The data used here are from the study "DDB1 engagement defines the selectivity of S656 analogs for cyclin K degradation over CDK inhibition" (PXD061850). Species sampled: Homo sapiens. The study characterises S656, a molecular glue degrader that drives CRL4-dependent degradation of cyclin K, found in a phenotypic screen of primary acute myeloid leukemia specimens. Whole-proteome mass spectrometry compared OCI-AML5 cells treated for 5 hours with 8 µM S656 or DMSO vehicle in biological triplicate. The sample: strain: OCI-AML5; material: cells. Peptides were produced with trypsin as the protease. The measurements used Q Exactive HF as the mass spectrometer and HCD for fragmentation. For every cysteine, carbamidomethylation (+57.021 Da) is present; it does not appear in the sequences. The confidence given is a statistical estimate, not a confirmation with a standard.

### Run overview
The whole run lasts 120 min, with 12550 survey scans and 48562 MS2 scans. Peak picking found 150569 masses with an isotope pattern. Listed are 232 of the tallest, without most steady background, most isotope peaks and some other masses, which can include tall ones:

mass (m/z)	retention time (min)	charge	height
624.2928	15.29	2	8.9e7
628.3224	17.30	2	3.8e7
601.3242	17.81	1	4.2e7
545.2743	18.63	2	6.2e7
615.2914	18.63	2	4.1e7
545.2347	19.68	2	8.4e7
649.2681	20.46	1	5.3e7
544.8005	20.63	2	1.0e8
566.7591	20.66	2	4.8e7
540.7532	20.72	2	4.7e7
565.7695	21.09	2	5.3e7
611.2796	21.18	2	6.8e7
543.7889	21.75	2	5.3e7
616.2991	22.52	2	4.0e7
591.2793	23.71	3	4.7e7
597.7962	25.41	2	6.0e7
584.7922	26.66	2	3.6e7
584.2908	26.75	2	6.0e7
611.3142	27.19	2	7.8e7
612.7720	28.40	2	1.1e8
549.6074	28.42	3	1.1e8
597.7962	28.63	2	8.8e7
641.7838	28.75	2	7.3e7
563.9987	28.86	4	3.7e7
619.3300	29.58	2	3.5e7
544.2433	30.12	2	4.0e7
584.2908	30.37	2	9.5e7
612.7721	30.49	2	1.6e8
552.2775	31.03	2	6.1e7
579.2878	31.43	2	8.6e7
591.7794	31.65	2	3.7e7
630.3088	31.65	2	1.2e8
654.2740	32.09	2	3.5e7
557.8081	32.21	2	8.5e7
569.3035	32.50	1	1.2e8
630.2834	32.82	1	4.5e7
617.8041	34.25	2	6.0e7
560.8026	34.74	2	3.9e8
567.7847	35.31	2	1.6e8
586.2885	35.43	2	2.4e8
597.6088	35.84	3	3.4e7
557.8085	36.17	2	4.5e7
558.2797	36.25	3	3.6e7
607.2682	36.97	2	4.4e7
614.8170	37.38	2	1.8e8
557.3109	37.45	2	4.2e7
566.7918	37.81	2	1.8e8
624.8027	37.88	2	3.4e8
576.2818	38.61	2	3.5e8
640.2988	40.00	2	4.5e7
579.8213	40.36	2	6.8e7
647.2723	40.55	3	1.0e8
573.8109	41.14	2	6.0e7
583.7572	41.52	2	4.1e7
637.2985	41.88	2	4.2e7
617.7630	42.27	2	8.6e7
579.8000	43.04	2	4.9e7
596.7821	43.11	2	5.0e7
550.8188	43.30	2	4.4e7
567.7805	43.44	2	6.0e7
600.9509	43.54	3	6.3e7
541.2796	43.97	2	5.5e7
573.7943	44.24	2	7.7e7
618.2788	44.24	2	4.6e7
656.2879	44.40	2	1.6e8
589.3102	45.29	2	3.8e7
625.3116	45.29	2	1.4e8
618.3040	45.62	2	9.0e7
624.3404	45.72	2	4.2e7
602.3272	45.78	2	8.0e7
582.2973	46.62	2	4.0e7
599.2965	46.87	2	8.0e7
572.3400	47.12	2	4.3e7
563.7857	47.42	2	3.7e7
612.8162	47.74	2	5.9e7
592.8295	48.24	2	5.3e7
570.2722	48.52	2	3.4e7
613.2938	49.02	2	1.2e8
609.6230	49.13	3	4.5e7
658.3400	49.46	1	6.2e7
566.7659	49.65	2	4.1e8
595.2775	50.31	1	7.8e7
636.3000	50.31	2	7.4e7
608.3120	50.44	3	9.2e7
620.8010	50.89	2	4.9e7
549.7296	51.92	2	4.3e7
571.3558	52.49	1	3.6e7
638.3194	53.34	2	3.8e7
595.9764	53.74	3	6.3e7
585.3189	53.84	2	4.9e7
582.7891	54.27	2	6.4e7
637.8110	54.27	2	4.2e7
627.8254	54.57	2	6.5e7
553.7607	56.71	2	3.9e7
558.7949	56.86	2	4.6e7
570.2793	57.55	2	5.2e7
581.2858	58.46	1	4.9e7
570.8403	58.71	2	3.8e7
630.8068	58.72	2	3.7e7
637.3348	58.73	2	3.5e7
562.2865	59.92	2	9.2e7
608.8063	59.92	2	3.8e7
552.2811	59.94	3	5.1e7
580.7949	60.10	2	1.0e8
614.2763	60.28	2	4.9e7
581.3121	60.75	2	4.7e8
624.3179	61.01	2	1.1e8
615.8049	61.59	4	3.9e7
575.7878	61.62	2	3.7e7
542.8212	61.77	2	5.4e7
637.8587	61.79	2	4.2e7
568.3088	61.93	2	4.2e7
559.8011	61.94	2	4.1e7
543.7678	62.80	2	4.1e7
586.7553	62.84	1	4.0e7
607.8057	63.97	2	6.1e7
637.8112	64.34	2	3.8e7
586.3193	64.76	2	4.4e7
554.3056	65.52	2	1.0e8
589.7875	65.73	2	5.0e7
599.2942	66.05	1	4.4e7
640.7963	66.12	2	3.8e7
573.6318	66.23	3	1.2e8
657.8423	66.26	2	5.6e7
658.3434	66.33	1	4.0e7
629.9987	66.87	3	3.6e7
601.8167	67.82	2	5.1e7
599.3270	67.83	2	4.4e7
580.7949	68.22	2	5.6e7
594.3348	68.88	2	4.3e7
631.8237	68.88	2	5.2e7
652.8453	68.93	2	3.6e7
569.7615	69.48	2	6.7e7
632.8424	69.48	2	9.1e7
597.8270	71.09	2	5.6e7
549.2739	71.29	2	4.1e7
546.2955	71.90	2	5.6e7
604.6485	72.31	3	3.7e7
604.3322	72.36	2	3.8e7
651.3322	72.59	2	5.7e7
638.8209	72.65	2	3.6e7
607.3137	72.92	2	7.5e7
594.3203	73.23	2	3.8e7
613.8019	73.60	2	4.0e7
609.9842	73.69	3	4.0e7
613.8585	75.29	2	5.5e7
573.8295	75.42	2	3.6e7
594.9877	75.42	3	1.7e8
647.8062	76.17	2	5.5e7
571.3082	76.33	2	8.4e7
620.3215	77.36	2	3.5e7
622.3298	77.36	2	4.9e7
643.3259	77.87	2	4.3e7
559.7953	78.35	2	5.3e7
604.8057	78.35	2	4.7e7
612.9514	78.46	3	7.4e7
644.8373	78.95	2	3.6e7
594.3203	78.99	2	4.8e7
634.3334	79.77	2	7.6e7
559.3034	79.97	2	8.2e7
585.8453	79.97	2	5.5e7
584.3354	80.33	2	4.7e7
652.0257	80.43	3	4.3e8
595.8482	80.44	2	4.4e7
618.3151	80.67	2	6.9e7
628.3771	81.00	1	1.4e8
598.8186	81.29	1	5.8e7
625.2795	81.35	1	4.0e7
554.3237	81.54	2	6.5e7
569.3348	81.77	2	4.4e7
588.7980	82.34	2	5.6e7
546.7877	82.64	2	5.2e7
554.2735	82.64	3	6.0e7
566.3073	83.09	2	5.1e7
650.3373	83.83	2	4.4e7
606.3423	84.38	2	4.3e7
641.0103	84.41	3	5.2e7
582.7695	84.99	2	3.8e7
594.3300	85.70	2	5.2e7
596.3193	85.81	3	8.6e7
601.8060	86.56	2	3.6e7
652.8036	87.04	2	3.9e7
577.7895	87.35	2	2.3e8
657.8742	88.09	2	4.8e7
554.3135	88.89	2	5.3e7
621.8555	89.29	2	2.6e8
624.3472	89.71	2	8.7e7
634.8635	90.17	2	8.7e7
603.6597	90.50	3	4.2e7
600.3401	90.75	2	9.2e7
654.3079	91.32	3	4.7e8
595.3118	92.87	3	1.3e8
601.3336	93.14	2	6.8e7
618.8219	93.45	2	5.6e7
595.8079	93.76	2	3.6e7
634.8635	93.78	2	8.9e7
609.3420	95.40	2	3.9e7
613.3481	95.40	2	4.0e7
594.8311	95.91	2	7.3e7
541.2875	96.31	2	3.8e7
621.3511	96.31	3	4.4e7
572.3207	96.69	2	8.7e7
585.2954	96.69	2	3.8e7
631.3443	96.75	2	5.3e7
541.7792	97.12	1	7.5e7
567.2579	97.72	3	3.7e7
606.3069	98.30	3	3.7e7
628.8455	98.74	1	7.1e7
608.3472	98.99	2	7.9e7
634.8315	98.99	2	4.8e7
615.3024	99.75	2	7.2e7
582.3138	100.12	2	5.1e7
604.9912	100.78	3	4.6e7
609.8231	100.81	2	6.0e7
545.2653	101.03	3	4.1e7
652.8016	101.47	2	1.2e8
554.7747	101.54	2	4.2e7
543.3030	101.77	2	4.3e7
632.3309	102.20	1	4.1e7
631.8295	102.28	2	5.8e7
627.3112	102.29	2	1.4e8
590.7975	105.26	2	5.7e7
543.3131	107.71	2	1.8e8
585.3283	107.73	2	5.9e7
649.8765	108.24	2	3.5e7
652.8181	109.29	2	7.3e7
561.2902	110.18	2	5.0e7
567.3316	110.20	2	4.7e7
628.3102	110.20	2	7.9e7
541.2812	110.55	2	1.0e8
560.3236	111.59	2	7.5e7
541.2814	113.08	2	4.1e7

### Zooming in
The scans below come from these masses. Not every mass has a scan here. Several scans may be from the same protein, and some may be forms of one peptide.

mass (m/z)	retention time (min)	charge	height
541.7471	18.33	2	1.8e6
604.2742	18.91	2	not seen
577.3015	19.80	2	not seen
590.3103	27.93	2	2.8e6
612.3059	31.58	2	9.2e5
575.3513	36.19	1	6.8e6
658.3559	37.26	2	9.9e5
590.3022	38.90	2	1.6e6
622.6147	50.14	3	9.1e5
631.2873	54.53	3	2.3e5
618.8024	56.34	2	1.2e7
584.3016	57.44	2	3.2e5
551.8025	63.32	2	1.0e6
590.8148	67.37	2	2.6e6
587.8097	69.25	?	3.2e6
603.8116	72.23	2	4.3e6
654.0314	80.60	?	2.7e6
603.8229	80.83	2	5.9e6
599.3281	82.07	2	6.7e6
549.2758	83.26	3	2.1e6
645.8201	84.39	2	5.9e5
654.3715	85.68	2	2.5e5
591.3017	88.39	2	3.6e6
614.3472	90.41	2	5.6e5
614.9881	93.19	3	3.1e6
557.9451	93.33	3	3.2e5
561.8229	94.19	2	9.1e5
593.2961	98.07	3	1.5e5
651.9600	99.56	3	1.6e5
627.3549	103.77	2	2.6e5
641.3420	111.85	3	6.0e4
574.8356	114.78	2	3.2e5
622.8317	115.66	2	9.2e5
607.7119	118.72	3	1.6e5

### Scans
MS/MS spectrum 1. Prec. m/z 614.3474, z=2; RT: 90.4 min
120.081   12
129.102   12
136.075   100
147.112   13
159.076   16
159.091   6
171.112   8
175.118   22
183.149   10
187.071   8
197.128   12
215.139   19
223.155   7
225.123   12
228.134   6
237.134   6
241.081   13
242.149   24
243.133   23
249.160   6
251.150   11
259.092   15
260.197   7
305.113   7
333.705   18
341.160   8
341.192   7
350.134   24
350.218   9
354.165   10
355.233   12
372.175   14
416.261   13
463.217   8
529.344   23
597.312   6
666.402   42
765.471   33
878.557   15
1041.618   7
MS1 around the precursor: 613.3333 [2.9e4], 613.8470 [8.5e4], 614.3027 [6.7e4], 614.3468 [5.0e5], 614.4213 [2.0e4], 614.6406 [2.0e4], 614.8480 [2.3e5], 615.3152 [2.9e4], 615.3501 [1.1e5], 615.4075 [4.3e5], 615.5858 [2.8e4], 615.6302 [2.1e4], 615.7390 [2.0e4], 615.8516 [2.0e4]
Peaks accounted for:
- 136.08: Imm-Y
- 159.08: a2
- 175.12: y1
- 187.07: b2
- 223.16: internal HL-CO
- 237.13: internal VH
- 242.15: internal IQ
- 251.15: internal HL
- 333.71: y5(2+)
- 350.13: b3
- 350.22: internal LVH
- 355.23: internal LIQ
- 416.26: y3
- 463.22: b4
- 529.34: y4
- 666.40: y5
- 765.47: y6
- 878.56: y7
- 1041.62: y8
Peptide: DAYLVHLIQR
Match probability: 99%
Alternatives: none found
Source protein: Probable ATP-dependent RNA helicase DDX49 (DDX49, Q9Y6V7)

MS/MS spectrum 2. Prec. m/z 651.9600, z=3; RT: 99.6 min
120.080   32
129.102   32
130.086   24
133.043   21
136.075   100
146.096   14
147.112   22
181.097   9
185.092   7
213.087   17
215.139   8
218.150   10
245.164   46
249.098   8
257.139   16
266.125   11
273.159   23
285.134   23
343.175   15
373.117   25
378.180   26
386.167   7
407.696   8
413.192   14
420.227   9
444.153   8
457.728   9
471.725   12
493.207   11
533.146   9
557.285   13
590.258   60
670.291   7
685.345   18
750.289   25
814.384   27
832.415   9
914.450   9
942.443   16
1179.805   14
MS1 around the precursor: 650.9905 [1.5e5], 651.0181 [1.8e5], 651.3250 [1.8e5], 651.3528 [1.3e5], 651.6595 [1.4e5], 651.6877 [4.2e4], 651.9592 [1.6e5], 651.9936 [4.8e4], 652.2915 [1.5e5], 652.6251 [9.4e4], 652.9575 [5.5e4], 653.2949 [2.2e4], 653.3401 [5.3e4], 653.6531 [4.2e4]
Peaks accounted for:
- 120.08: Imm-F
- 129.10: y1-H2O
- 130.09: y1-NH3
- 133.04: Imm-C(cam)
- 136.08: Imm-Y
- 146.10: a1
- 147.11: y1
- 185.09: internal PD-CO
- 213.09: internal PD
- 218.15: y2
- 245.16: a2
- 257.14: internal FH-CO
- 266.13: internal HQ
- 273.16: b2
- 285.13: internal FH
- 343.18: b5(2+)
- 373.12: internal CPD
- 378.18: y3
- 386.17: internal QEQ
- 407.70: b6(2+)
- 413.19: internal FHQ
- 420.23: b3
- 444.15: internal PDCA
- 471.73: b7(2+)
- 493.21: y4
- 533.15: internal CPDC
- 557.29: b4
- 590.26: y5
- 685.35: b5
- 750.29: y6
- 814.38: b6
- 914.45: a7
- 942.44: b7
Peptide: (+26.02)-FVFHQEQVYCPDCAK
Match probability: 90%
Alternatives: none found
Source protein: Isoform 1 of Four and a half LIM domains protein 1 (FHL1, Q13642-1) (or a close relative)

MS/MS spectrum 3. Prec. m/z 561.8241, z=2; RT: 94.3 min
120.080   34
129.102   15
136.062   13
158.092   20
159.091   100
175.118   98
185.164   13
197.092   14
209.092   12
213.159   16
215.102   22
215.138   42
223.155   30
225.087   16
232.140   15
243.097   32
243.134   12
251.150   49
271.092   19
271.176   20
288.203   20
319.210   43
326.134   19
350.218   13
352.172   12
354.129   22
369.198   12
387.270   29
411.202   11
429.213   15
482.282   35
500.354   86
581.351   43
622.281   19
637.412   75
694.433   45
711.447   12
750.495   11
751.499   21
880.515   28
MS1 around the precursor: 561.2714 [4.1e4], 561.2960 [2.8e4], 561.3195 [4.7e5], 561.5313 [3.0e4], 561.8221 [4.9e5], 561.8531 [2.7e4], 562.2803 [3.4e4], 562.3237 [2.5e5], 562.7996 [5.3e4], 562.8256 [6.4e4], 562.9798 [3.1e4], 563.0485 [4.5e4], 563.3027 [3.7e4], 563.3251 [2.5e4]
Peaks accounted for:
- 158.09: y1-NH3
- 159.09: Imm-W
- 175.12: y1
- 185.16: internal LV-CO
- 213.16: internal LV
- 215.14: a2
- 223.16: internal IH-CO
- 232.14: y2
- 243.13: b2
- 251.15: internal IH
- 350.22: internal VIH
- 352.17: y3-NH3
- 369.20: y3
- 411.20: b3-H2O
- 429.21: b3
- 482.28: y4
- 581.35: y5
- 694.43: y6
- 880.52: y7
Peptide: ELWLVIHGR
Match probability: 99%
Alternatives: none found
Source protein: Cytochrome b5 type B (CYB5B, O43169)

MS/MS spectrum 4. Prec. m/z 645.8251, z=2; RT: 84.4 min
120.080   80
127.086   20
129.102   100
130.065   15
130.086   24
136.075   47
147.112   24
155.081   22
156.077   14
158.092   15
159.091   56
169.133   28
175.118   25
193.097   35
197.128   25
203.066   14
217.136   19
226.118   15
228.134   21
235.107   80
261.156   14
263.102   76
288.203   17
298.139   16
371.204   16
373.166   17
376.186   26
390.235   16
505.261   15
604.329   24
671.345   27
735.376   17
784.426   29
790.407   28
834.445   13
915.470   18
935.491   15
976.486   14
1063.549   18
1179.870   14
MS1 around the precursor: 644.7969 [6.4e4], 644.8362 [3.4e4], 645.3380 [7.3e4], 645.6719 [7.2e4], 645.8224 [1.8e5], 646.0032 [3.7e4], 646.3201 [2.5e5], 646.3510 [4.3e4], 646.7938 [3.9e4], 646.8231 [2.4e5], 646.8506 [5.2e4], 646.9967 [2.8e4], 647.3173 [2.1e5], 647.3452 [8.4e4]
Peaks accounted for:
- 120.08: Imm-F
- 129.10: y1-H2O
- 130.09: y1-NH3
- 147.11: y1
- 235.11: a2
- 263.10: b2
- 371.20: y3
- 376.19: b3
- 671.35: y6
- 784.43: y7
- 915.47: y8
Peptide: DFLMLAQTHSK
Match probability: 90%
Alternatives: none found
Source protein: Oxysterol-binding protein 1 (OSBP, P22059)

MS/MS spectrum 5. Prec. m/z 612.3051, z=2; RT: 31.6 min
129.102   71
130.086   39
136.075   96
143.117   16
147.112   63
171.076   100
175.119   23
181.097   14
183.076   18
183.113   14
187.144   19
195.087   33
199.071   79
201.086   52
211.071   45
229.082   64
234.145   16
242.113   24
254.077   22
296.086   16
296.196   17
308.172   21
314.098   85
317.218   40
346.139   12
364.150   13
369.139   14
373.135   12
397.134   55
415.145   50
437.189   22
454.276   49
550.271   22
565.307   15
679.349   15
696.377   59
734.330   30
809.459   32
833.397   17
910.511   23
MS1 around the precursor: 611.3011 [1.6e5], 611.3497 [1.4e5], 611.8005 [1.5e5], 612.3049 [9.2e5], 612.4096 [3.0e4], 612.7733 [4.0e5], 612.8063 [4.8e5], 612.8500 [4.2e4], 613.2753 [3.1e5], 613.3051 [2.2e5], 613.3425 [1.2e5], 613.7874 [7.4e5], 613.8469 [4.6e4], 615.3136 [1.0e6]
Peaks accounted for:
- 129.10: y1-H2O
- 130.09: y1-NH3
- 147.11: y1
- 171.08: a2
- 195.09: internal HG
- 199.07: b2
- 296.09: b3-H2O
- 308.17: internal HGI
- 314.10: b3
- 317.22: y3
- 397.13: b4-H2O
- 415.15: b4
- 437.19: internal NQHG
- 454.28: y4
- 565.31: y5-NH3
- 679.35: y6-NH3
- 696.38: y6
- 809.46: y7
- 910.51: y8
Peptide: (+26.02)-DGDTLNQHGIK
Match probability: 85%
Alternatives: none found
Source protein: Ubiquilin-4 (UBQLN4, Q9NRR5)

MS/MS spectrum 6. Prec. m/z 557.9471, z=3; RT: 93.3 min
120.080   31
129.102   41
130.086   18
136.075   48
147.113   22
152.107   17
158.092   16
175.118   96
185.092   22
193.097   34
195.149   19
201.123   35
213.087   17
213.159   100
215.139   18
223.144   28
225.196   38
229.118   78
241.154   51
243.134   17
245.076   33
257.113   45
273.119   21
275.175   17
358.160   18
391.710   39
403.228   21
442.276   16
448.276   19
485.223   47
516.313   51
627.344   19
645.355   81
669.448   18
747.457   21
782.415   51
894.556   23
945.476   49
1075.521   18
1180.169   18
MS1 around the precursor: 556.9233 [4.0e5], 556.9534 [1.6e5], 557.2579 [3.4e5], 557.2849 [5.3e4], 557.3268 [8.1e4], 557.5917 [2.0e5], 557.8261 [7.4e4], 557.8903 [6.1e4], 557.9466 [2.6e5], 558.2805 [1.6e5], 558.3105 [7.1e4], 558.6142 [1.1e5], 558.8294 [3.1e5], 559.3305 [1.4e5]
Peaks accounted for:
- 136.08: Imm-Y
- 158.09: y1-NH3
- 175.12: y1
- 201.12: internal DL-CO
- 213.16: a2
- 215.14: internal LE-CO
- 223.14: b2-H2O
- 229.12: internal DL
- 241.15: b2
- 243.13: internal LE
- 245.08: internal ED
- 273.12: y2-NH3
- 358.16: internal EDL
- 391.71: y6(2+)
- 403.23: y3
- 485.22: b4
- 516.31: y4
- 627.34: y5-H2O
- 645.36: y5
- 782.42: y6
- 945.48: y7
Peptide: (+26.02)-LTEDLEYHELLDR
Match probability: 90%
Alternatives: none found
Source protein: Oxysterol-binding protein 1 (OSBP, P22059)

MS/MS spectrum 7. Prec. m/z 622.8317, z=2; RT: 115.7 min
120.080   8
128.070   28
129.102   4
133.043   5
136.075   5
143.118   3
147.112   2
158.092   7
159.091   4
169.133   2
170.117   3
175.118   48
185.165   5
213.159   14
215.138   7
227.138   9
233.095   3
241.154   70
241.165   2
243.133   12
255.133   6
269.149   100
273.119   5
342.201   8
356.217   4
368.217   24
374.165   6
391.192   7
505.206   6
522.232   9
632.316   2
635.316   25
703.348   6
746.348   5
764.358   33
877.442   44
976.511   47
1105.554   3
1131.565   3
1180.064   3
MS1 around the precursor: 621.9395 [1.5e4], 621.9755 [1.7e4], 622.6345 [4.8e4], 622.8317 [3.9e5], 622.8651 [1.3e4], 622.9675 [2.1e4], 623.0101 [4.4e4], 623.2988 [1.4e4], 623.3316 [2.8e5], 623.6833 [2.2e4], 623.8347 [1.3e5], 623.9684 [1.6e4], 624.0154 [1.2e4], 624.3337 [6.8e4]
Peaks accounted for:
- 158.09: y1-NH3
- 175.12: y1
- 185.17: internal VI-CO
- 213.16: internal VI
- 215.14: internal IE-CO
- 233.10: internal MT
- 241.15: a2
- 243.13: internal IE
- 269.15: b2
- 273.12: y2-NH3
- 342.20: internal EVI
- 356.22: internal IEI
- 368.22: b3
- 374.17: y3-NH3
- 391.19: y3
- 505.21: y4-NH3
- 522.23: y4
- 635.32: y5
- 746.35: y6-H2O
- 764.36: y6
- 877.44: y7
- 976.51: y8
- 1105.55: y9
Peptide: (+26.02)-IEVIEIMTDR
Match probability: 85%
Alternatives: none found
Source protein: Heterogeneous nuclear ribonucleoprotein A1 (HNRNPA1, P09651) (or a close relative)

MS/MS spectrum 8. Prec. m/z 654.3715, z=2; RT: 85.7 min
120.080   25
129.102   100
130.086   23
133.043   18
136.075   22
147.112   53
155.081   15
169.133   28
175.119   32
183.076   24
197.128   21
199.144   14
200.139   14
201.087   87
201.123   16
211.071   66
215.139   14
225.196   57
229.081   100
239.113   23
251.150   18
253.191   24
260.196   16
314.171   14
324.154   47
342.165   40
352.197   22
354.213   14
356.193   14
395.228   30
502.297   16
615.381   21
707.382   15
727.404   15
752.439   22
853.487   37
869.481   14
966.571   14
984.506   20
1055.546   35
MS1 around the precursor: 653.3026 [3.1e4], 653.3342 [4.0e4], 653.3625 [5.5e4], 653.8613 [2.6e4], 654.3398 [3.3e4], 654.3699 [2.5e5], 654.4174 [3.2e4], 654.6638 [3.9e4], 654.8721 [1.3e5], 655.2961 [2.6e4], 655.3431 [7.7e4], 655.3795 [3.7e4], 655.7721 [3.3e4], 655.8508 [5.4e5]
Peaks accounted for:
- 129.10: y1-H2O
- 130.09: y1-NH3
- 147.11: y1
- 197.13: internal LT-H2O
- 201.09: a2
- 201.12: internal SL
- 211.07: b2-H2O
- 215.14: internal LT
- 229.08: b2
- 239.11: internal TH
- 251.15: internal HI
- 260.20: y2
- 314.17: a3
- 324.15: b3-H2O
- 342.17: b3
- 352.20: internal LTH
- 356.19: internal IQN
- 502.30: y4
- 615.38: y5
- 752.44: y6
- 853.49: y7
- 966.57: y8
Peptide: (+26.02)-DSLLTHIQNLK
Match probability: 85%
Alternatives: none found
Source protein: Transportin-3 (TNPO3, Q9Y5L0)

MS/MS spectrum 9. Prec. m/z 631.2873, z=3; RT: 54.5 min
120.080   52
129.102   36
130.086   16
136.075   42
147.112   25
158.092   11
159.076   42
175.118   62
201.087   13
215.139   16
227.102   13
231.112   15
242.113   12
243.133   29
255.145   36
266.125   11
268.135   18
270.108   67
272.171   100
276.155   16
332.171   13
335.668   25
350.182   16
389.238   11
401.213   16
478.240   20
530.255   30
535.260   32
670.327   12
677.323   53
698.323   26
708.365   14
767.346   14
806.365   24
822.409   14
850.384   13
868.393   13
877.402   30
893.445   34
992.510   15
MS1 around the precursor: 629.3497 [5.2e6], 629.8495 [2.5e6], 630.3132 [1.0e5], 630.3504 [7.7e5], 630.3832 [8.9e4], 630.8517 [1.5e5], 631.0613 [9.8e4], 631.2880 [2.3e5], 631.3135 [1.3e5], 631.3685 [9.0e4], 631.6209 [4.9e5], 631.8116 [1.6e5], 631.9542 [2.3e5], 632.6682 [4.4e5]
Peaks accounted for:
- 120.08: Imm-F
- 136.08: Imm-Y
- 158.09: y1-NH3
- 175.12: y1
- 201.09: internal EA
- 227.10: internal EP
- 231.11: b4-NH3(2+)
- 255.15: y2-NH3
- 266.13: internal HQ
- 268.14: b5(2+)
- 272.17: y2
- 332.17: b3-H2O
- 350.18: b3
- 401.21: y3
- 478.24: b4
- 530.26: y4
- 535.26: b5
- 670.33: a6
- 677.32: y5
- 698.32: b6
- 767.35: b7-H2O
- 806.37: y6
- 868.39: b8-H2O
- 877.40: y7
Peptide: (+26.02)-VSHQGYSTEAEFEEPR
Match probability: 90%
Alternatives: none found
Source protein: Alpha-2-macroglobulin receptor-associated protein (LRPAP1, P30533)

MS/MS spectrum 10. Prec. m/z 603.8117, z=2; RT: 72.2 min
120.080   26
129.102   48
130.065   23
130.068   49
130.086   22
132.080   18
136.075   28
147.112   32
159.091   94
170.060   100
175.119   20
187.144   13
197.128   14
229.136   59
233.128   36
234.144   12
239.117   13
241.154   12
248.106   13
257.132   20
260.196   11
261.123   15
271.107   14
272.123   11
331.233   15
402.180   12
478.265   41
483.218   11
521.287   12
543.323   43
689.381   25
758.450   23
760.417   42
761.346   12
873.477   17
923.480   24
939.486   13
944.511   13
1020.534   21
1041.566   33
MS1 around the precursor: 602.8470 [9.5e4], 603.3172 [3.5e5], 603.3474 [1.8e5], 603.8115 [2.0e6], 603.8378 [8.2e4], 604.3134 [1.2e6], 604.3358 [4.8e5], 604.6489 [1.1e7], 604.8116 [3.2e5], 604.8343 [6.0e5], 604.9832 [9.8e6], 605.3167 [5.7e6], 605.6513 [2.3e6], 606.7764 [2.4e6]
Peaks accounted for:
- 129.10: y1-H2O
- 130.09: y1-NH3
- 136.08: Imm-Y
- 147.11: y1
- 159.09: Imm-W
- 260.20: y2
- 272.12: internal AEA
- 331.23: y3
- 689.38: y7
- 760.42: y8
- 923.48: y9
- 1020.53: y10
Peptide: WPYAGTAEAIK
Match probability: 99%
Alternatives: none found
Source protein: Glutamine amidotransferase-like class 1 domain-containing protein 3, mitochondrial (GATD3, P0DPI2)

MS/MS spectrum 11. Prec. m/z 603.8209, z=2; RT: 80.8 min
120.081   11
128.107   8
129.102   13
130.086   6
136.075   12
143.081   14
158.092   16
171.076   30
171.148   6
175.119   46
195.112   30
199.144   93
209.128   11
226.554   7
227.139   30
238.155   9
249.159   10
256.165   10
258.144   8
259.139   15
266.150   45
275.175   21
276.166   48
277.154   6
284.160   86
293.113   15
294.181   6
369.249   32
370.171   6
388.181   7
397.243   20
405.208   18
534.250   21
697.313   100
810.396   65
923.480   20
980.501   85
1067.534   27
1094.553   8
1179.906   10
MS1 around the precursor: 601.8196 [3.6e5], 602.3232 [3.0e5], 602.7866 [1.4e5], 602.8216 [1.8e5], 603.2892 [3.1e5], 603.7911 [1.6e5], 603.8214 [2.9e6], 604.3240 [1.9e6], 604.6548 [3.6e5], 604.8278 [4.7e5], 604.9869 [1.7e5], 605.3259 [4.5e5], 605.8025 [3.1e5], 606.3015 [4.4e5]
Peaks accounted for:
- 136.08: Imm-Y
- 158.09: y1-NH3
- 175.12: y1
- 199.14: a2
- 209.13: b2-H2O
- 227.14: b2
- 249.16: internal IY-CO
- 256.17: a3
- 258.14: internal SGL
- 259.14: y2-NH3
- 266.15: b3-H2O
- 276.17: y2
- 277.15: internal IY
- 284.16: b3
- 293.11: internal YE
- 369.25: a4
- 388.18: y3-NH3
- 397.24: b4
- 405.21: y3
- 534.25: y4
- 697.31: y5
- 810.40: y6
- 923.48: y7
- 980.50: y8
- 1067.53: y9
Peptide: (+26.02)-ISGLIYEETR
Match probability: 90%
Alternatives: none found
Source protein: Histone H4 (H4C1, P62805)

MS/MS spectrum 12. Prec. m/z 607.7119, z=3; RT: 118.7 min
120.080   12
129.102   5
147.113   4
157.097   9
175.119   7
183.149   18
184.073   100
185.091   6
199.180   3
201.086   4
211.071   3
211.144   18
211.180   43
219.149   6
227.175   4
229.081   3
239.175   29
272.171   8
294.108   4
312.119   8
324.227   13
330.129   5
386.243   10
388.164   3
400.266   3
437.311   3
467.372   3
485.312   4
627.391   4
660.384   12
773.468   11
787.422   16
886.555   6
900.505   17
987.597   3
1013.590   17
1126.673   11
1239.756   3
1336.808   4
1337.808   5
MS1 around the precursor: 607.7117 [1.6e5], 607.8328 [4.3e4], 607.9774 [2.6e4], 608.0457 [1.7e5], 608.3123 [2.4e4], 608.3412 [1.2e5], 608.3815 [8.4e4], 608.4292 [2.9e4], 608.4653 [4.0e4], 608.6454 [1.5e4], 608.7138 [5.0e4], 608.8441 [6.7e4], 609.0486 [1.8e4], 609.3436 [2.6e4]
Peaks accounted for:
- 120.08: Imm-F
- 175.12: y1
- 183.15: internal PL-CO
- 199.18: internal LL-CO
- 211.14: internal PL
- 211.18: a2
- 227.18: internal LL
- 239.18: b2
- 272.17: y2
- 324.23: internal PLL
- 386.24: b3
- 388.16: internal LCN
- 400.27: y3
- 437.31: internal PLLL
- 485.31: b4
- 627.39: y5
- 787.42: y6
- 900.51: y7
- 1013.59: y8
- 1126.67: y9
- 1239.76: y10
- 1336.81: y11
- 1337.81: y11 13C
Peptide: (+26.02)-LVFVPLLLLCNIKPR
Match probability: 85%
Alternatives: none found
Source protein: Equilibrative nucleoside transporter 1 (SLC29A1, Q99808)

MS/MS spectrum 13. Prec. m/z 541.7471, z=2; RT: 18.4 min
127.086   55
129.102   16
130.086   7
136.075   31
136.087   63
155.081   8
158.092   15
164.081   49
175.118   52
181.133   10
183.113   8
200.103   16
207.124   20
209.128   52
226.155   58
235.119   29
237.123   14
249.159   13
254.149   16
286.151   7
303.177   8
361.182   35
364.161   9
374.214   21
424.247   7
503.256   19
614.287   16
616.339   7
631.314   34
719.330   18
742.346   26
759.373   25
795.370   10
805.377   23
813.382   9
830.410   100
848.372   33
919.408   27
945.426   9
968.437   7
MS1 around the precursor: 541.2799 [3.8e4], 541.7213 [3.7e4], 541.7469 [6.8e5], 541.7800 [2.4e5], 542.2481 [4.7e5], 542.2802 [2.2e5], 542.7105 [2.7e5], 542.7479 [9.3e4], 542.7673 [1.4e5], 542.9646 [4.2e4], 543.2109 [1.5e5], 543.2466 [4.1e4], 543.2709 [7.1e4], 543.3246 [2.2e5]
Peaks accounted for:
- 136.09: a1
- 158.09: y1-NH3
- 164.08: b1
- 175.12: y1
- 207.12: a2
- 235.12: b2
- 286.15: y2-H2O
- 361.18: y3
- 364.16: b3
- 614.29: y6-H2O
- 719.33: y7
- 848.37: y8
- 919.41: y9
Peptide: (+26.02)-HAESVGDGER
Match probability: 85%
Alternatives: none found
Source protein: Alpha-2-macroglobulin receptor-associated protein (LRPAP1, P30533)

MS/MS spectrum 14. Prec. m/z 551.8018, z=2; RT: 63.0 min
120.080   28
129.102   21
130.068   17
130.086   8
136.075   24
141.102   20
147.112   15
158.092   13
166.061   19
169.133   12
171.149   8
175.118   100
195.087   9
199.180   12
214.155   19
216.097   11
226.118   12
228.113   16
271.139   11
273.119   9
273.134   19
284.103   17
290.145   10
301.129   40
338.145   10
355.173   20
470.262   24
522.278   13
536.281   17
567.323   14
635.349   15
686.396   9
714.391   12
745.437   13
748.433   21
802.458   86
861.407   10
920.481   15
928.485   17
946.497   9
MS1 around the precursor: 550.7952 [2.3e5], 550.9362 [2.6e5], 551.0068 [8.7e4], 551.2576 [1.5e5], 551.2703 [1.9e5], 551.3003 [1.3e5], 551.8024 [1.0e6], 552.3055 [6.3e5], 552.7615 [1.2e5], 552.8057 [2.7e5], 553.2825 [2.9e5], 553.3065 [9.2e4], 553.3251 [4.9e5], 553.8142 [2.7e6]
Peaks accounted for:
- 120.08: Imm-F
- 158.09: y1-NH3
- 175.12: y1
- 226.12: b4-NH3(2+)
- 273.12: y2-NH3
- 290.15: y2
- 338.15: b3-NH3
- 355.17: b3
- 536.28: y4
- 567.32: b5
- 635.35: y5
- 686.40: a6
- 714.39: b6
- 748.43: y6
- 920.48: y8
- 928.49: b8
Peptide: (+26.02)-RGDIVFVDR
Match probability: 85%
Alternatives: none found
Source protein: Serine palmitoyltransferase 1 (SPTLC1, O15269)

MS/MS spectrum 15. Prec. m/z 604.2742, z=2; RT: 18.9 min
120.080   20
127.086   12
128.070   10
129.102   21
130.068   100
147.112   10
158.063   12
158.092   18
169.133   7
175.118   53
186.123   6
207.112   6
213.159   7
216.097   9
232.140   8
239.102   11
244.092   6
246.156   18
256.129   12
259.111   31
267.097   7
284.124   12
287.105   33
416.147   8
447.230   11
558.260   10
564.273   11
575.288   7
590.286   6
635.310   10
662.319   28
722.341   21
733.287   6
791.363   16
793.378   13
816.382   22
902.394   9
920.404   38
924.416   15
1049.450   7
Peaks accounted for:
- 127.09: a1
- 158.09: y1-NH3
- 175.12: y1
- 256.13: a2
- 267.10: b2-NH3
- 284.12: b2
- 564.27: y5
- 635.31: y6
- 722.34: y7
- 793.38: y8
- 924.42: y9
Peptide: (+26.02)-QEMASASSSQR
Match probability: 80%
Alternatives: none found
Source protein: Heterogeneous nuclear ribonucleoprotein A1 (HNRNPA1, P09651) (or a close relative), if the peptide is right

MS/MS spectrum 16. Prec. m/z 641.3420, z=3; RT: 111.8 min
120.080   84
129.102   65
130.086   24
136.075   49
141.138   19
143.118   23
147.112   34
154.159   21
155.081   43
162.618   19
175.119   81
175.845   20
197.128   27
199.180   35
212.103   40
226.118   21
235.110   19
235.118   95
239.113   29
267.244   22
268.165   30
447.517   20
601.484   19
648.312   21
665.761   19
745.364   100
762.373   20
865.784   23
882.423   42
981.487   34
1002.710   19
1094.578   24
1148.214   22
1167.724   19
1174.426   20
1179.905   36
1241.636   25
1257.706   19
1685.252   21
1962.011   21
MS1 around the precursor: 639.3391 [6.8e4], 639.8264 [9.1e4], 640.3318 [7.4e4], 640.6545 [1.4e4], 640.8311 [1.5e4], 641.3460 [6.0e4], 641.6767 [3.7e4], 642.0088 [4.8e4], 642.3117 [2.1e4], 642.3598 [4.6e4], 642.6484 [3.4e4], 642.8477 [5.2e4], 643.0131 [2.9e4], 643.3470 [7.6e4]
Peaks accounted for:
- 120.08: Imm-F
- 136.08: Imm-Y
- 155.08: internal PG
- 175.12: y1
- 212.10: internal PN
- 235.12: b2
- 268.17: internal PGI
- 648.31: y5
- 745.36: y6
- 882.42: y7
- 981.49: y8
- 1094.58: y9
- 1241.64: y10
Peptide: HPGIYLFLVHPNEMVR
Match probability: 99%
Alternatives: none found
Source protein: Probable helicase senataxin (SETX, Q7Z333)

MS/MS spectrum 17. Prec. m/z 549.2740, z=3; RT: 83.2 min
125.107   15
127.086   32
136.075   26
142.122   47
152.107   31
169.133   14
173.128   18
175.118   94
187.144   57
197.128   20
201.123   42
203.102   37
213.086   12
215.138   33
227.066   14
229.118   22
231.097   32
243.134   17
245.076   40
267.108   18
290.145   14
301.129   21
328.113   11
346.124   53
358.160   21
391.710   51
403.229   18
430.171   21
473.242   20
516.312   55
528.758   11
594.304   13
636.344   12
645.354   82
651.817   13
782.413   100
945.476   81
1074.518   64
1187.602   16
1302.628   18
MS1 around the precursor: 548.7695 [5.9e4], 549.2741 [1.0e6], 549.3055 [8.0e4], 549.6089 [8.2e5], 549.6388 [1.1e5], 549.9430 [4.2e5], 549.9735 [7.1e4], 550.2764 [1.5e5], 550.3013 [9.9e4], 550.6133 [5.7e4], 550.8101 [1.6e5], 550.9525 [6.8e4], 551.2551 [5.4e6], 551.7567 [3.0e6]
Against scan 6, this peptide measures about 26.02 Da lighter. Shared peaks include that scan's y1, y3, y4, y5, y6, y6(2+) and y7. Shifted by that mass: that scan's b2 to 215.14.
Peaks accounted for:
- 136.08: Imm-Y
- 175.12: y1
- 187.14: a2
- 197.13: b2-H2O
- 201.12: internal DL-CO
- 203.10: internal TE-CO
- 213.09: internal TE-H2O
- 215.14: b2
- 227.07: internal ED-H2O
- 229.12: internal DL
- 231.10: internal TE
- 243.13: internal LE
- 245.08: internal ED
- 267.11: internal HE
- 290.15: y2
- 301.13: internal YH
- 328.11: internal TED-H2O
- 346.12: internal TED
- 358.16: internal EDL
- 391.71: y6(2+)
- 403.23: y3
- 430.17: internal EYH
- 473.24: y7(2+)
- 516.31: y4
- 528.76: y8-H2O(2+)
- 594.30: y9(2+)
- 645.35: y5
- 651.82: y10(2+)
- 782.41: y6
- 945.48: y7
- 1074.52: y8
- 1187.60: y9
- 1302.63: y10
Peptide: LTEDLEYHELLDR
Match probability: 99%
Alternatives: none found
Source protein: Oxysterol-binding protein 1 (OSBP, P22059)

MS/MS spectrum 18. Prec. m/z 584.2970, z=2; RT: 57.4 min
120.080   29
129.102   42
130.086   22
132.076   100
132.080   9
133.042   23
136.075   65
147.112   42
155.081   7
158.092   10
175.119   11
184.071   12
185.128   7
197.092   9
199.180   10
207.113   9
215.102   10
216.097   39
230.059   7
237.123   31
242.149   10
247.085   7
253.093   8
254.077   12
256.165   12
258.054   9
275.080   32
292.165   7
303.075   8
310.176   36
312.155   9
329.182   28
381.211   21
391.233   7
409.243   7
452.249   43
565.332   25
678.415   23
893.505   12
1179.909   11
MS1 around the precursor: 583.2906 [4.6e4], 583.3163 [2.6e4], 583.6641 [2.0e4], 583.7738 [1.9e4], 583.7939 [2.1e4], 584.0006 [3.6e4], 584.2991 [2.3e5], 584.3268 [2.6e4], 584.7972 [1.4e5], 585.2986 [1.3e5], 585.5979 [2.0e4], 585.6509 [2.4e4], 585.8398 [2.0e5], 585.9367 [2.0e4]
Peaks accounted for:
- 129.10: y1-H2O
- 130.09: y1-NH3
- 133.04: Imm-C(cam)
- 136.08: Imm-Y
- 147.11: y1
- 185.13: internal IA
- 216.10: internal SQ
- 242.15: internal QL
- 247.09: a2
- 256.17: internal IAA
- 258.05: b2-NH3
- 275.08: b2
- 292.17: y2-H2O
- 310.18: y2
- 329.18: internal SQL
- 381.21: y3
- 452.25: y4
- 565.33: y5
- 678.42: y6
- 893.51: y8
Peptide: NCSQLIAAYK
Match probability: 99%
Alternatives: none found
Source protein: E3 ubiquitin-protein ligase HECTD1 (HECTD1, Q9ULT8)

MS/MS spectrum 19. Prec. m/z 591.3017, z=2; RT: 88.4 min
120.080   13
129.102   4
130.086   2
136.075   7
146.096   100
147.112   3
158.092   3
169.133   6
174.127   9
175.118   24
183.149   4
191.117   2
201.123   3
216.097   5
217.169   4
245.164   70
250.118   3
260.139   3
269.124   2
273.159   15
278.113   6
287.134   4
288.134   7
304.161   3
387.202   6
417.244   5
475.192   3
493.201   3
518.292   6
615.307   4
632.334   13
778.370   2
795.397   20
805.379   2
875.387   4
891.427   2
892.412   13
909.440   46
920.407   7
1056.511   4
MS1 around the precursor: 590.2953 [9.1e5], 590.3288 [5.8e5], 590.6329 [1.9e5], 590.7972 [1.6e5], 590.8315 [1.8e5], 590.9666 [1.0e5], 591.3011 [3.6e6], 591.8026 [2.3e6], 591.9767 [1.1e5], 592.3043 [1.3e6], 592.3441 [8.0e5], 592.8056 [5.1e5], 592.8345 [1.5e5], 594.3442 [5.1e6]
Peaks accounted for:
- 120.08: Imm-F
- 136.08: Imm-Y
- 158.09: y1-NH3
- 175.12: y1
- 216.10: internal NT
- 245.16: a2
- 250.12: internal NY-CO
- 273.16: b2
- 278.11: internal NY
- 287.13: y2-NH3
- 304.16: y2
- 387.20: b3
- 417.24: y3
- 493.20: internal NYNT
- 518.29: y4
- 615.31: y5-NH3
- 632.33: y5
- 778.37: y6-NH3
- 795.40: y6
- 891.43: y7-H2O
- 892.41: y7-NH3
- 909.44: y7
- 1056.51: y8
Peptide: (+26.02)-VFNYNTLER
Match probability: 85%
Alternatives: none found
Source protein: Coatomer subunit beta' (COPB2, P35606)

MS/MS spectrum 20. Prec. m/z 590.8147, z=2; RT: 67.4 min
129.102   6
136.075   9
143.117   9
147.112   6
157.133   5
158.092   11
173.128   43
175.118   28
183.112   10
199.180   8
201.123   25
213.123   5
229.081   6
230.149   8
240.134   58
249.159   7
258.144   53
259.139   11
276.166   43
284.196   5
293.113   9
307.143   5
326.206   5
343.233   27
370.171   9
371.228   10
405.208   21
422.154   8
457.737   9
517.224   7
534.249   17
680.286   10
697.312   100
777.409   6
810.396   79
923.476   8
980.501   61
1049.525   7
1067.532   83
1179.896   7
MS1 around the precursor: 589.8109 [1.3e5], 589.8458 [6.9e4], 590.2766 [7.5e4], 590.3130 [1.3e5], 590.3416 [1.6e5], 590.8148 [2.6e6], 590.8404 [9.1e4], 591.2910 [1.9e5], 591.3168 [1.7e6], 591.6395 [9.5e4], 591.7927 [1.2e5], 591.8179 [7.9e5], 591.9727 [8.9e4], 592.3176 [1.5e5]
Against scan 11, the neutral mass is about 26.01 Da lighter. The peaks in common include that scan's y2, y3, y4, y5, y6, y7, y8 and y9. Shifted by that mass: that scan's b2 to 201.12, b3 to 258.14, b4 to 371.23.
Peaks accounted for:
- 136.08: Imm-Y
- 158.09: y1-NH3
- 173.13: a2
- 175.12: y1
- 183.11: b2-H2O
- 201.12: b2
- 230.15: a3
- 240.13: b3-H2O
- 258.14: b3
- 259.14: y2-NH3
- 276.17: y2
- 284.20: internal GLI
- 293.11: internal YE
- 343.23: a4
- 371.23: b4
- 405.21: y3
- 422.15: internal YEE
- 517.22: y4-NH3
- 534.25: y4
- 680.29: y5-NH3
- 697.31: y5
- 810.40: y6
- 923.48: y7
- 980.50: y8
- 1049.53: y9-H2O
- 1067.53: y9
Peptide: ISGLIYEETR
Match probability: 99%
Alternatives: none found
Source protein: Histone H4 (H4C1, P62805)

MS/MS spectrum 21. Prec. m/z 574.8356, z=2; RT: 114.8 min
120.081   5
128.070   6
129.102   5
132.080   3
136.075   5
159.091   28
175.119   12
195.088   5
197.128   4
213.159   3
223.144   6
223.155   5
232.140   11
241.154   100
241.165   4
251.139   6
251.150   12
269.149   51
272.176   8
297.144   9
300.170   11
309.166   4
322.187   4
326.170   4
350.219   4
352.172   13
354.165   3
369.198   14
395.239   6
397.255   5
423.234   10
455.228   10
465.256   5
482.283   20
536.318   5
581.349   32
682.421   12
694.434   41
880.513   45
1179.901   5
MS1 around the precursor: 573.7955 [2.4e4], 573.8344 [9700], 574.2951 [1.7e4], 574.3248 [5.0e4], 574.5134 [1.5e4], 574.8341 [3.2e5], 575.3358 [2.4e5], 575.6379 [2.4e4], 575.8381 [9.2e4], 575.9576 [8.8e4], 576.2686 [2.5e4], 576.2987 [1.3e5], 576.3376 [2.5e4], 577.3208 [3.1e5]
Compared with scan 3, this peptide measures about 26.02 Da heavier. Shared peaks include scan 3's y1, y2, y3, y4, y5, y6 and y7. Moved by the same mass: that scan's b2 to 269.15, b3 to 455.23.
Peaks accounted for:
- 128.07: a1
- 159.09: Imm-W
- 175.12: y1
- 195.09: internal HG
- 213.16: internal LV
- 223.16: internal IH-CO
- 232.14: y2
- 241.15: a2
- 251.14: b2-H2O
- 251.15: internal IH
- 269.15: b2
- 272.18: internal LW-CO
- 300.17: internal LW
- 350.22: internal VIH
- 352.17: y3-NH3
- 369.20: y3
- 455.23: b3
- 465.26: y4-NH3
- 482.28: y4
- 581.35: y5
- 694.43: y6
- 880.51: y7
Peptide: (+26.02)-ELWLVIHGR
Match probability: 85%
Alternatives: none found
Source protein: Cytochrome b5 type B (CYB5B, O43169)

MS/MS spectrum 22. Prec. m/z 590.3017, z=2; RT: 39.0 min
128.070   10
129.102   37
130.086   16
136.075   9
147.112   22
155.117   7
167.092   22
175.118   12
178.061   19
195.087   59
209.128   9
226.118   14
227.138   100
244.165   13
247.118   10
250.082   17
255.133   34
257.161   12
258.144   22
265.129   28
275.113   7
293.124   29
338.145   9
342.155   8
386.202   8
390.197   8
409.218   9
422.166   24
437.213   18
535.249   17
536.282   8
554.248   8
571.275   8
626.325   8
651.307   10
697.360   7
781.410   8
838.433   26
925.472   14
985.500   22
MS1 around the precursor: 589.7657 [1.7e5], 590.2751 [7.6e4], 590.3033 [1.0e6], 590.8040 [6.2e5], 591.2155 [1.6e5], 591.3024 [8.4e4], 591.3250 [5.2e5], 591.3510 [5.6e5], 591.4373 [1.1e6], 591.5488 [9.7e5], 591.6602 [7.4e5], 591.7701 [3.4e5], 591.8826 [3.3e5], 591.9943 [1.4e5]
Peaks accounted for:
- 128.07: a1
- 129.10: y1-H2O
- 130.09: y1-NH3
- 147.11: y1
- 227.14: a2
- 255.13: b2
- 257.16: y2-H2O
- 258.14: y2-NH3
- 338.15: internal EAH
- 390.20: y3
- 437.21: internal VEAH
- 626.33: y5
- 697.36: y6
- 925.47: y8
Peptide: (+26.02)-EVVEAHVDQK
Match probability: 80%
Alternatives: GHFGPIHCVR, probability 5%
The evidence is split between these peptides.
Source protein: Glutamine amidotransferase-like class 1 domain-containing protein 3, mitochondrial (GATD3, P0DPI2), if the peptide is right

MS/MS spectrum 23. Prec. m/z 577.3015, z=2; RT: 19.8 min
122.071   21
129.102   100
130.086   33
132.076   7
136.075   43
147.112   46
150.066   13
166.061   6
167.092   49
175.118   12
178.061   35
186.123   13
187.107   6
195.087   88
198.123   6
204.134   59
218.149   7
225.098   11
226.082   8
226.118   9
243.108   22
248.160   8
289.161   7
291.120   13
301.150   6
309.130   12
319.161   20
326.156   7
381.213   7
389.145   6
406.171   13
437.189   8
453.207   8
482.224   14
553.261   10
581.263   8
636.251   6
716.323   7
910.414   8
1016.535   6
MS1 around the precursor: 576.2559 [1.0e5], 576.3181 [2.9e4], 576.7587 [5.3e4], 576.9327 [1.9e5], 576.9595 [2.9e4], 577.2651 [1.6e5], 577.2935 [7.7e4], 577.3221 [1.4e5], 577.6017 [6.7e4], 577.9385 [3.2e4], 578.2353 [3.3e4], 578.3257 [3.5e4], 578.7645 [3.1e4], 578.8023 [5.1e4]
Peaks accounted for:
- 129.10: y1-H2O
- 130.09: y1-NH3
- 147.11: y1
- 225.10: b2
- 453.21: b4
- 581.26: b5
- 1016.54: y9
Peptide: HSEVQQANLK
Match probability: 90%
Alternatives: none found
Source protein: Coatomer subunit beta' (COPB2, P35606)

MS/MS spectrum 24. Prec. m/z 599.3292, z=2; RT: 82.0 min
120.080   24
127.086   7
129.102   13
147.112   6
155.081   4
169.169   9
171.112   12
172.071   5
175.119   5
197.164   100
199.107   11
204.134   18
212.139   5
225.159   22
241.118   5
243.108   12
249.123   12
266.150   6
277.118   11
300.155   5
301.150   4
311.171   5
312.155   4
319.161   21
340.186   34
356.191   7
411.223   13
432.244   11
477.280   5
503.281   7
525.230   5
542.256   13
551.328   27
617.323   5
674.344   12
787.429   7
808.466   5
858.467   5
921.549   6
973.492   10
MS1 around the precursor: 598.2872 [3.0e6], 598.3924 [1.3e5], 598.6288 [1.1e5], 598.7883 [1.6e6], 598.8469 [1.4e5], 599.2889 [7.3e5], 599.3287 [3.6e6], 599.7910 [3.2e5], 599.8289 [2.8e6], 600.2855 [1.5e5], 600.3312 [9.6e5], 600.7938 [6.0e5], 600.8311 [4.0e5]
Peaks accounted for:
- 129.10: y1-H2O
- 147.11: y1
- 171.11: internal LG
- 172.07: internal GN
- 197.16: a2
- 204.13: y2
- 225.16: b2
- 243.11: internal GNA
- 300.16: internal DAL
- 301.15: y3-H2O
- 319.16: y3
- 340.19: b3
- 356.19: internal ALGN
- 411.22: b4
- 432.24: y4
- 503.28: y5
- 617.32: y6
- 674.34: y7
- 787.43: y8
- 858.47: y9
- 973.49: y10
Peptide: (+26.02)-VVDALGNAIDGK
Match probability: 85%
Alternatives: none found
Source protein: ATP synthase F(1) complex subunit alpha, mitochondrial (ATP5F1A, P25705)

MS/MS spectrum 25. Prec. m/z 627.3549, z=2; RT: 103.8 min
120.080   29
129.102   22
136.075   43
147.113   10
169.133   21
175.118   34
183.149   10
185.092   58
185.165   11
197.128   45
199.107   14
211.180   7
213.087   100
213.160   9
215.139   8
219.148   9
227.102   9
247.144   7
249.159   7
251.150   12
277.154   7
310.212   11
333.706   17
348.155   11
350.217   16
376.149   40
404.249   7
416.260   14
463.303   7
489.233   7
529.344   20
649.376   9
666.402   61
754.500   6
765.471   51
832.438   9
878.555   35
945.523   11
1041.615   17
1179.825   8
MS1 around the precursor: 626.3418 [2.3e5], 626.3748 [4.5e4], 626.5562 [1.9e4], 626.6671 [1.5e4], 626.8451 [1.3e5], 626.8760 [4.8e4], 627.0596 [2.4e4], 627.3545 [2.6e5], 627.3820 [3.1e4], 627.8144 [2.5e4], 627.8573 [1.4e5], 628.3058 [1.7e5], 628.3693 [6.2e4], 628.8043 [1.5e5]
Relative to scan 1, the neutral mass is about 26.02 Da heavier. Recurring here: scan 1's y1, y3, y4, y5, y5(2+), y6, y7 and y8. Shifted by that mass: that scan's b2 to 213.09, b3 to 376.15, b4 to 489.23.
Peaks accounted for:
- 136.08: Imm-Y
- 175.12: y1
- 185.09: a2
- 185.17: internal LV-CO
- 213.09: b2
- 213.16: internal LV
- 249.16: internal YL-CO
- 251.15: internal HL
- 277.15: internal YL
- 333.71: y5(2+)
- 348.16: a3
- 350.22: internal LVH
- 376.15: b3
- 416.26: y3
- 463.30: internal LVHL
- 489.23: b4
- 529.34: y4
- 649.38: y5-NH3
- 666.40: y5
- 765.47: y6
- 878.56: y7
- 1041.62: y8
Peptide: (+26.02)-DAYLVHLIQR
Match probability: 80%
Alternatives: none found
Source protein: Probable ATP-dependent RNA helicase DDX49 (DDX49, Q9Y6V7), if the peptide is right

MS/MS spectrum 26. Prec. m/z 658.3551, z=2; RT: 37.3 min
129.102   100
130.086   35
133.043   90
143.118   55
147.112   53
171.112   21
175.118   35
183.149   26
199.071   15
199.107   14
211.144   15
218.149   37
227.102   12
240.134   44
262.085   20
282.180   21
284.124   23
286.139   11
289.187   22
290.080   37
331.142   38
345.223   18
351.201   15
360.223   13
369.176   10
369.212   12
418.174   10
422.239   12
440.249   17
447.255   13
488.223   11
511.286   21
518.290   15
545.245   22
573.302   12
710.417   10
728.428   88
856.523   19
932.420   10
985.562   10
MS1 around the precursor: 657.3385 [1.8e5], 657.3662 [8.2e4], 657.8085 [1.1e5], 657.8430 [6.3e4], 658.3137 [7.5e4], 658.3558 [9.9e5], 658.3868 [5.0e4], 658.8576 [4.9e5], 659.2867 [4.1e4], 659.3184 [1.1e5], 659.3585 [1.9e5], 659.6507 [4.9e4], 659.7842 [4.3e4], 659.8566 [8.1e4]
Peaks accounted for:
- 129.10: y1-H2O
- 130.09: y1-NH3
- 133.04: Imm-C(cam)
- 143.12: a2
- 147.11: y1
- 171.11: b2
- 183.15: internal PL-CO
- 211.14: internal PL
- 218.15: y2
- 262.09: internal CE-CO
- 282.18: internal PLA
- 289.19: y3
- 290.08: internal CE
- 331.14: b3
- 360.22: y4
- 369.21: internal PLAS
- 418.17: internal CEK
- 440.25: internal PLASA
- 447.26: y5
- 511.29: internal PLASAA
- 518.29: y6
- 573.30: y11(2+)
- 710.42: y8-H2O
- 728.43: y8
- 856.52: y9
- 985.56: y10
Peptide: GLCEKPLASAAAK
Match probability: 99%
Alternatives: none found
Source protein: Transportin-3 (TNPO3, Q9Y5L0)

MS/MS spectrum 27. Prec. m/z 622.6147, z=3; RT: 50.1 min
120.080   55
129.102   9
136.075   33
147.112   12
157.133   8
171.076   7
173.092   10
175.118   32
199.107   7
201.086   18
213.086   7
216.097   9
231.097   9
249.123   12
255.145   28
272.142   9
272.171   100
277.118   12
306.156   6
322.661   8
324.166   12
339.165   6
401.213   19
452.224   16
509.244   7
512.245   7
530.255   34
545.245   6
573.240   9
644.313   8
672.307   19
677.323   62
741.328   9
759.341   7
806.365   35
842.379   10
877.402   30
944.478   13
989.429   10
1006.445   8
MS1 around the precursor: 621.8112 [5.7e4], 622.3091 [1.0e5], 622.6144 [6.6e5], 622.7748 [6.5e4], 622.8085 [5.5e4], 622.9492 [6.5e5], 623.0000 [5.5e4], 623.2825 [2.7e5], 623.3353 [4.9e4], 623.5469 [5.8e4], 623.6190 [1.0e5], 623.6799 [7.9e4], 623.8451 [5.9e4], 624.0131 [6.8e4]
Relative to scan 9, this peptide measures about 26.02 Da lighter. Shared peaks include scan 9's y1, y2, y3, y4, y5, y6 and y7. Shifted by that mass: that scan's b3 to 324.17, b4 to 452.22, b5 to 509.24, b6 to 672.31.
Peaks accounted for:
- 120.08: Imm-F
- 136.08: Imm-Y
- 173.09: internal EA-CO
- 175.12: y1
- 201.09: internal EA
- 213.09: internal TE-H2O
- 231.10: internal TE
- 249.12: internal EF-CO
- 255.15: y2-NH3
- 272.17: y2
- 277.12: internal EF
- 306.16: b3-H2O
- 324.17: b3
- 339.17: y5(2+)
- 401.21: y3
- 452.22: b4
- 509.24: b5
- 512.25: y4-H2O
- 530.26: y4
- 545.25: y9-H2O(2+)
- 644.31: a6
- 672.31: b6
- 677.32: y5
- 741.33: b7-H2O
- 759.34: b7
- 806.37: y6
- 842.38: b8-H2O
- 877.40: y7
- 989.43: b9
- 1006.45: y8
Peptide: VSHQGYSTEAEFEEPR
Match probability: 99%
Alternatives: none found
Source protein: Alpha-2-macroglobulin receptor-associated protein (LRPAP1, P30533)

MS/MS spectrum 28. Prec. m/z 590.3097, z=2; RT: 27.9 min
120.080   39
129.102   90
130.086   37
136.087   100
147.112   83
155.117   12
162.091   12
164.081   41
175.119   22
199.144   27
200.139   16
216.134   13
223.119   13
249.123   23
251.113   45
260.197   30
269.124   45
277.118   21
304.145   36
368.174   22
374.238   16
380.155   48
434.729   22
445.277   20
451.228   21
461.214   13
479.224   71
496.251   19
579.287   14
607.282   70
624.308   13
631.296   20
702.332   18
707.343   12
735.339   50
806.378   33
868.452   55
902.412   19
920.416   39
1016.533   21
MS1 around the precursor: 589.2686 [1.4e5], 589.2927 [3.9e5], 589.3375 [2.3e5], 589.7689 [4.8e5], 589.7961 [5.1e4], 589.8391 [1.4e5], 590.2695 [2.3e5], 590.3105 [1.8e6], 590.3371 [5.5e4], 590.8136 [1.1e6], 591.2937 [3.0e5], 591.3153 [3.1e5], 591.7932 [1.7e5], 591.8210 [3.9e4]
Against scan 23, the neutral mass is about 26.02 Da heavier. Recurring here: scan 23's y1 and y9. Shifted by that mass: that scan's b2 to 251.11, b4 to 479.22, b5 to 607.28.
Peaks accounted for:
- 129.10: y1-H2O
- 130.09: y1-NH3
- 136.09: a1
- 147.11: y1
- 164.08: b1
- 223.12: a2
- 251.11: b2
- 260.20: y2
- 304.15: b5(2+)
- 368.17: b6(2+)
- 374.24: y3
- 380.16: b3
- 445.28: y4
- 451.23: a4
- 461.21: b4-H2O
- 479.22: b4
- 579.29: a5
- 607.28: b5
- 707.34: a6
- 735.34: b6
- 806.38: b7
- 902.41: b8-H2O
- 920.42: b8
- 1016.53: y9
Peptide: (+26.02)-HSEVQQANLK
Match probability: 80%
Alternatives: none found
Source protein: Coatomer subunit beta' (COPB2, P35606), if the peptide is right

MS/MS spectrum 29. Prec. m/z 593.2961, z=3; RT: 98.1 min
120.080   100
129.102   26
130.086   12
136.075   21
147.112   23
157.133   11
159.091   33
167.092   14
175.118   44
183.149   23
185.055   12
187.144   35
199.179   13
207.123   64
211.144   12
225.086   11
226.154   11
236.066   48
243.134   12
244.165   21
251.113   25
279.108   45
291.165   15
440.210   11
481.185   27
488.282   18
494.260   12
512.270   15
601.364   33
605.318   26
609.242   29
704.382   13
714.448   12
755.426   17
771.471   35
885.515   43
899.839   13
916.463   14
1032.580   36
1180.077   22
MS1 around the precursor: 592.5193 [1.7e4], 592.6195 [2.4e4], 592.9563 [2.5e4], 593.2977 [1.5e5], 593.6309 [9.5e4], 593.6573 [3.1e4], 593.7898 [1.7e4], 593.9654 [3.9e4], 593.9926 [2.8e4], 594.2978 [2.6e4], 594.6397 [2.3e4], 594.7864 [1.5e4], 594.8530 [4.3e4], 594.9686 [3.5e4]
Peaks accounted for:
- 120.08: Imm-F
- 175.12: y1
- 243.13: internal LE
- 251.11: a2
- 279.11: b2
- 481.19: b4
- 488.28: y4
- 601.36: y5
- 609.24: b5
- 714.45: y6
- 771.47: y7
- 885.52: y8
- 1032.58: y9
Peptide: (+26.02)-DHMAQHFNGLLEIAR
Match probability: 85%
Alternatives: none found
Source protein: Transportin-3 (TNPO3, Q9Y5L0)

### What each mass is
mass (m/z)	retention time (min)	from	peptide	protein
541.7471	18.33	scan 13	(+26.02)-HAESVGDGER	LRPAP1
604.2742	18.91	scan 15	(+26.02)-QEMASASSSQR (uncertain)	HNRNPA1 (or a close relative), if the peptide is right
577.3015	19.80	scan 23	HSEVQQANLK	COPB2
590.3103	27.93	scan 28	(+26.02)-HSEVQQANLK (uncertain)	COPB2, if the peptide is right
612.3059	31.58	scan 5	(+26.02)-DGDTLNQHGIK	UBQLN4
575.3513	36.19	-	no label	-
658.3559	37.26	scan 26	GLCEKPLASAAAK	TNPO3
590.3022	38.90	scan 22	(+26.02)-EVVEAHVDQK (uncertain)	GATD3, if the peptide is right
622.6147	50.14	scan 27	VSHQGYSTEAEFEEPR	LRPAP1
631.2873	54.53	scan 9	(+26.02)-VSHQGYSTEAEFEEPR	LRPAP1
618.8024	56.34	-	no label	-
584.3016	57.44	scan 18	NCSQLIAAYK	HECTD1
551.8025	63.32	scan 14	(+26.02)-RGDIVFVDR	SPTLC1
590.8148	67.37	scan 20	ISGLIYEETR	H4C1
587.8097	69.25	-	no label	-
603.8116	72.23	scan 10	WPYAGTAEAIK	GATD3
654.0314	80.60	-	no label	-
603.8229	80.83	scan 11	(+26.02)-ISGLIYEETR	H4C1
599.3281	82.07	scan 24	(+26.02)-VVDALGNAIDGK	ATP5F1A
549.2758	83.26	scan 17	LTEDLEYHELLDR	OSBP
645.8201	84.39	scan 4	DFLMLAQTHSK	OSBP
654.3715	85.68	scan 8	(+26.02)-DSLLTHIQNLK	TNPO3
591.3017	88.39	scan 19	(+26.02)-VFNYNTLER	COPB2
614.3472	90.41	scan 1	DAYLVHLIQR	DDX49
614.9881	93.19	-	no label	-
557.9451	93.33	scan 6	(+26.02)-LTEDLEYHELLDR	OSBP
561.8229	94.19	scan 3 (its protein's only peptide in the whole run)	ELWLVIHGR	CYB5B (rests on one peptide)
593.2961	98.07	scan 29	(+26.02)-DHMAQHFNGLLEIAR	TNPO3
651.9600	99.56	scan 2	(+26.02)-FVFHQEQVYCPDCAK	FHL1 (or a close relative)
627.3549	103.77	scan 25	(+26.02)-DAYLVHLIQR (uncertain)	DDX49, if the peptide is right
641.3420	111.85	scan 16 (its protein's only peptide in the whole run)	HPGIYLFLVHPNEMVR	SETX (rests on one peptide)
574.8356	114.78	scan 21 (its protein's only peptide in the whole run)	(+26.02)-ELWLVIHGR	CYB5B (rests on one peptide)
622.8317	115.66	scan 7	(+26.02)-IEVIEIMTDR	HNRNPA1 (or a close relative)
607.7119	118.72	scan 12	(+26.02)-LVFVPLLLLCNIKPR	SLC29A1

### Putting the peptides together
- Scans 4, 6 and 17: 2 peptides of Oxysterol-binding protein 1 (OSBP, P22059). These scans cover residues 278-288 and 450-462 of its 807 residues.
- Scans 8, 26 and 29: 3 peptides of Transportin-3 (TNPO3, Q9Y5L0). These scans cover residues 88-98, 509-521 and 532-546 of its 923 residues.
- Scans 9, 13 and 27: 2 peptides of Alpha-2-macroglobulin receptor-associated protein (LRPAP1, P30533). These scans cover residues 241-256 and 307-316 of its 357 residues.
- Scans 19 and 23: 2 peptides of Coatomer subunit beta' (COPB2, P35606). These scans cover residues 83-91 and 319-328 of its 906 residues. Scan 28 may belong here too.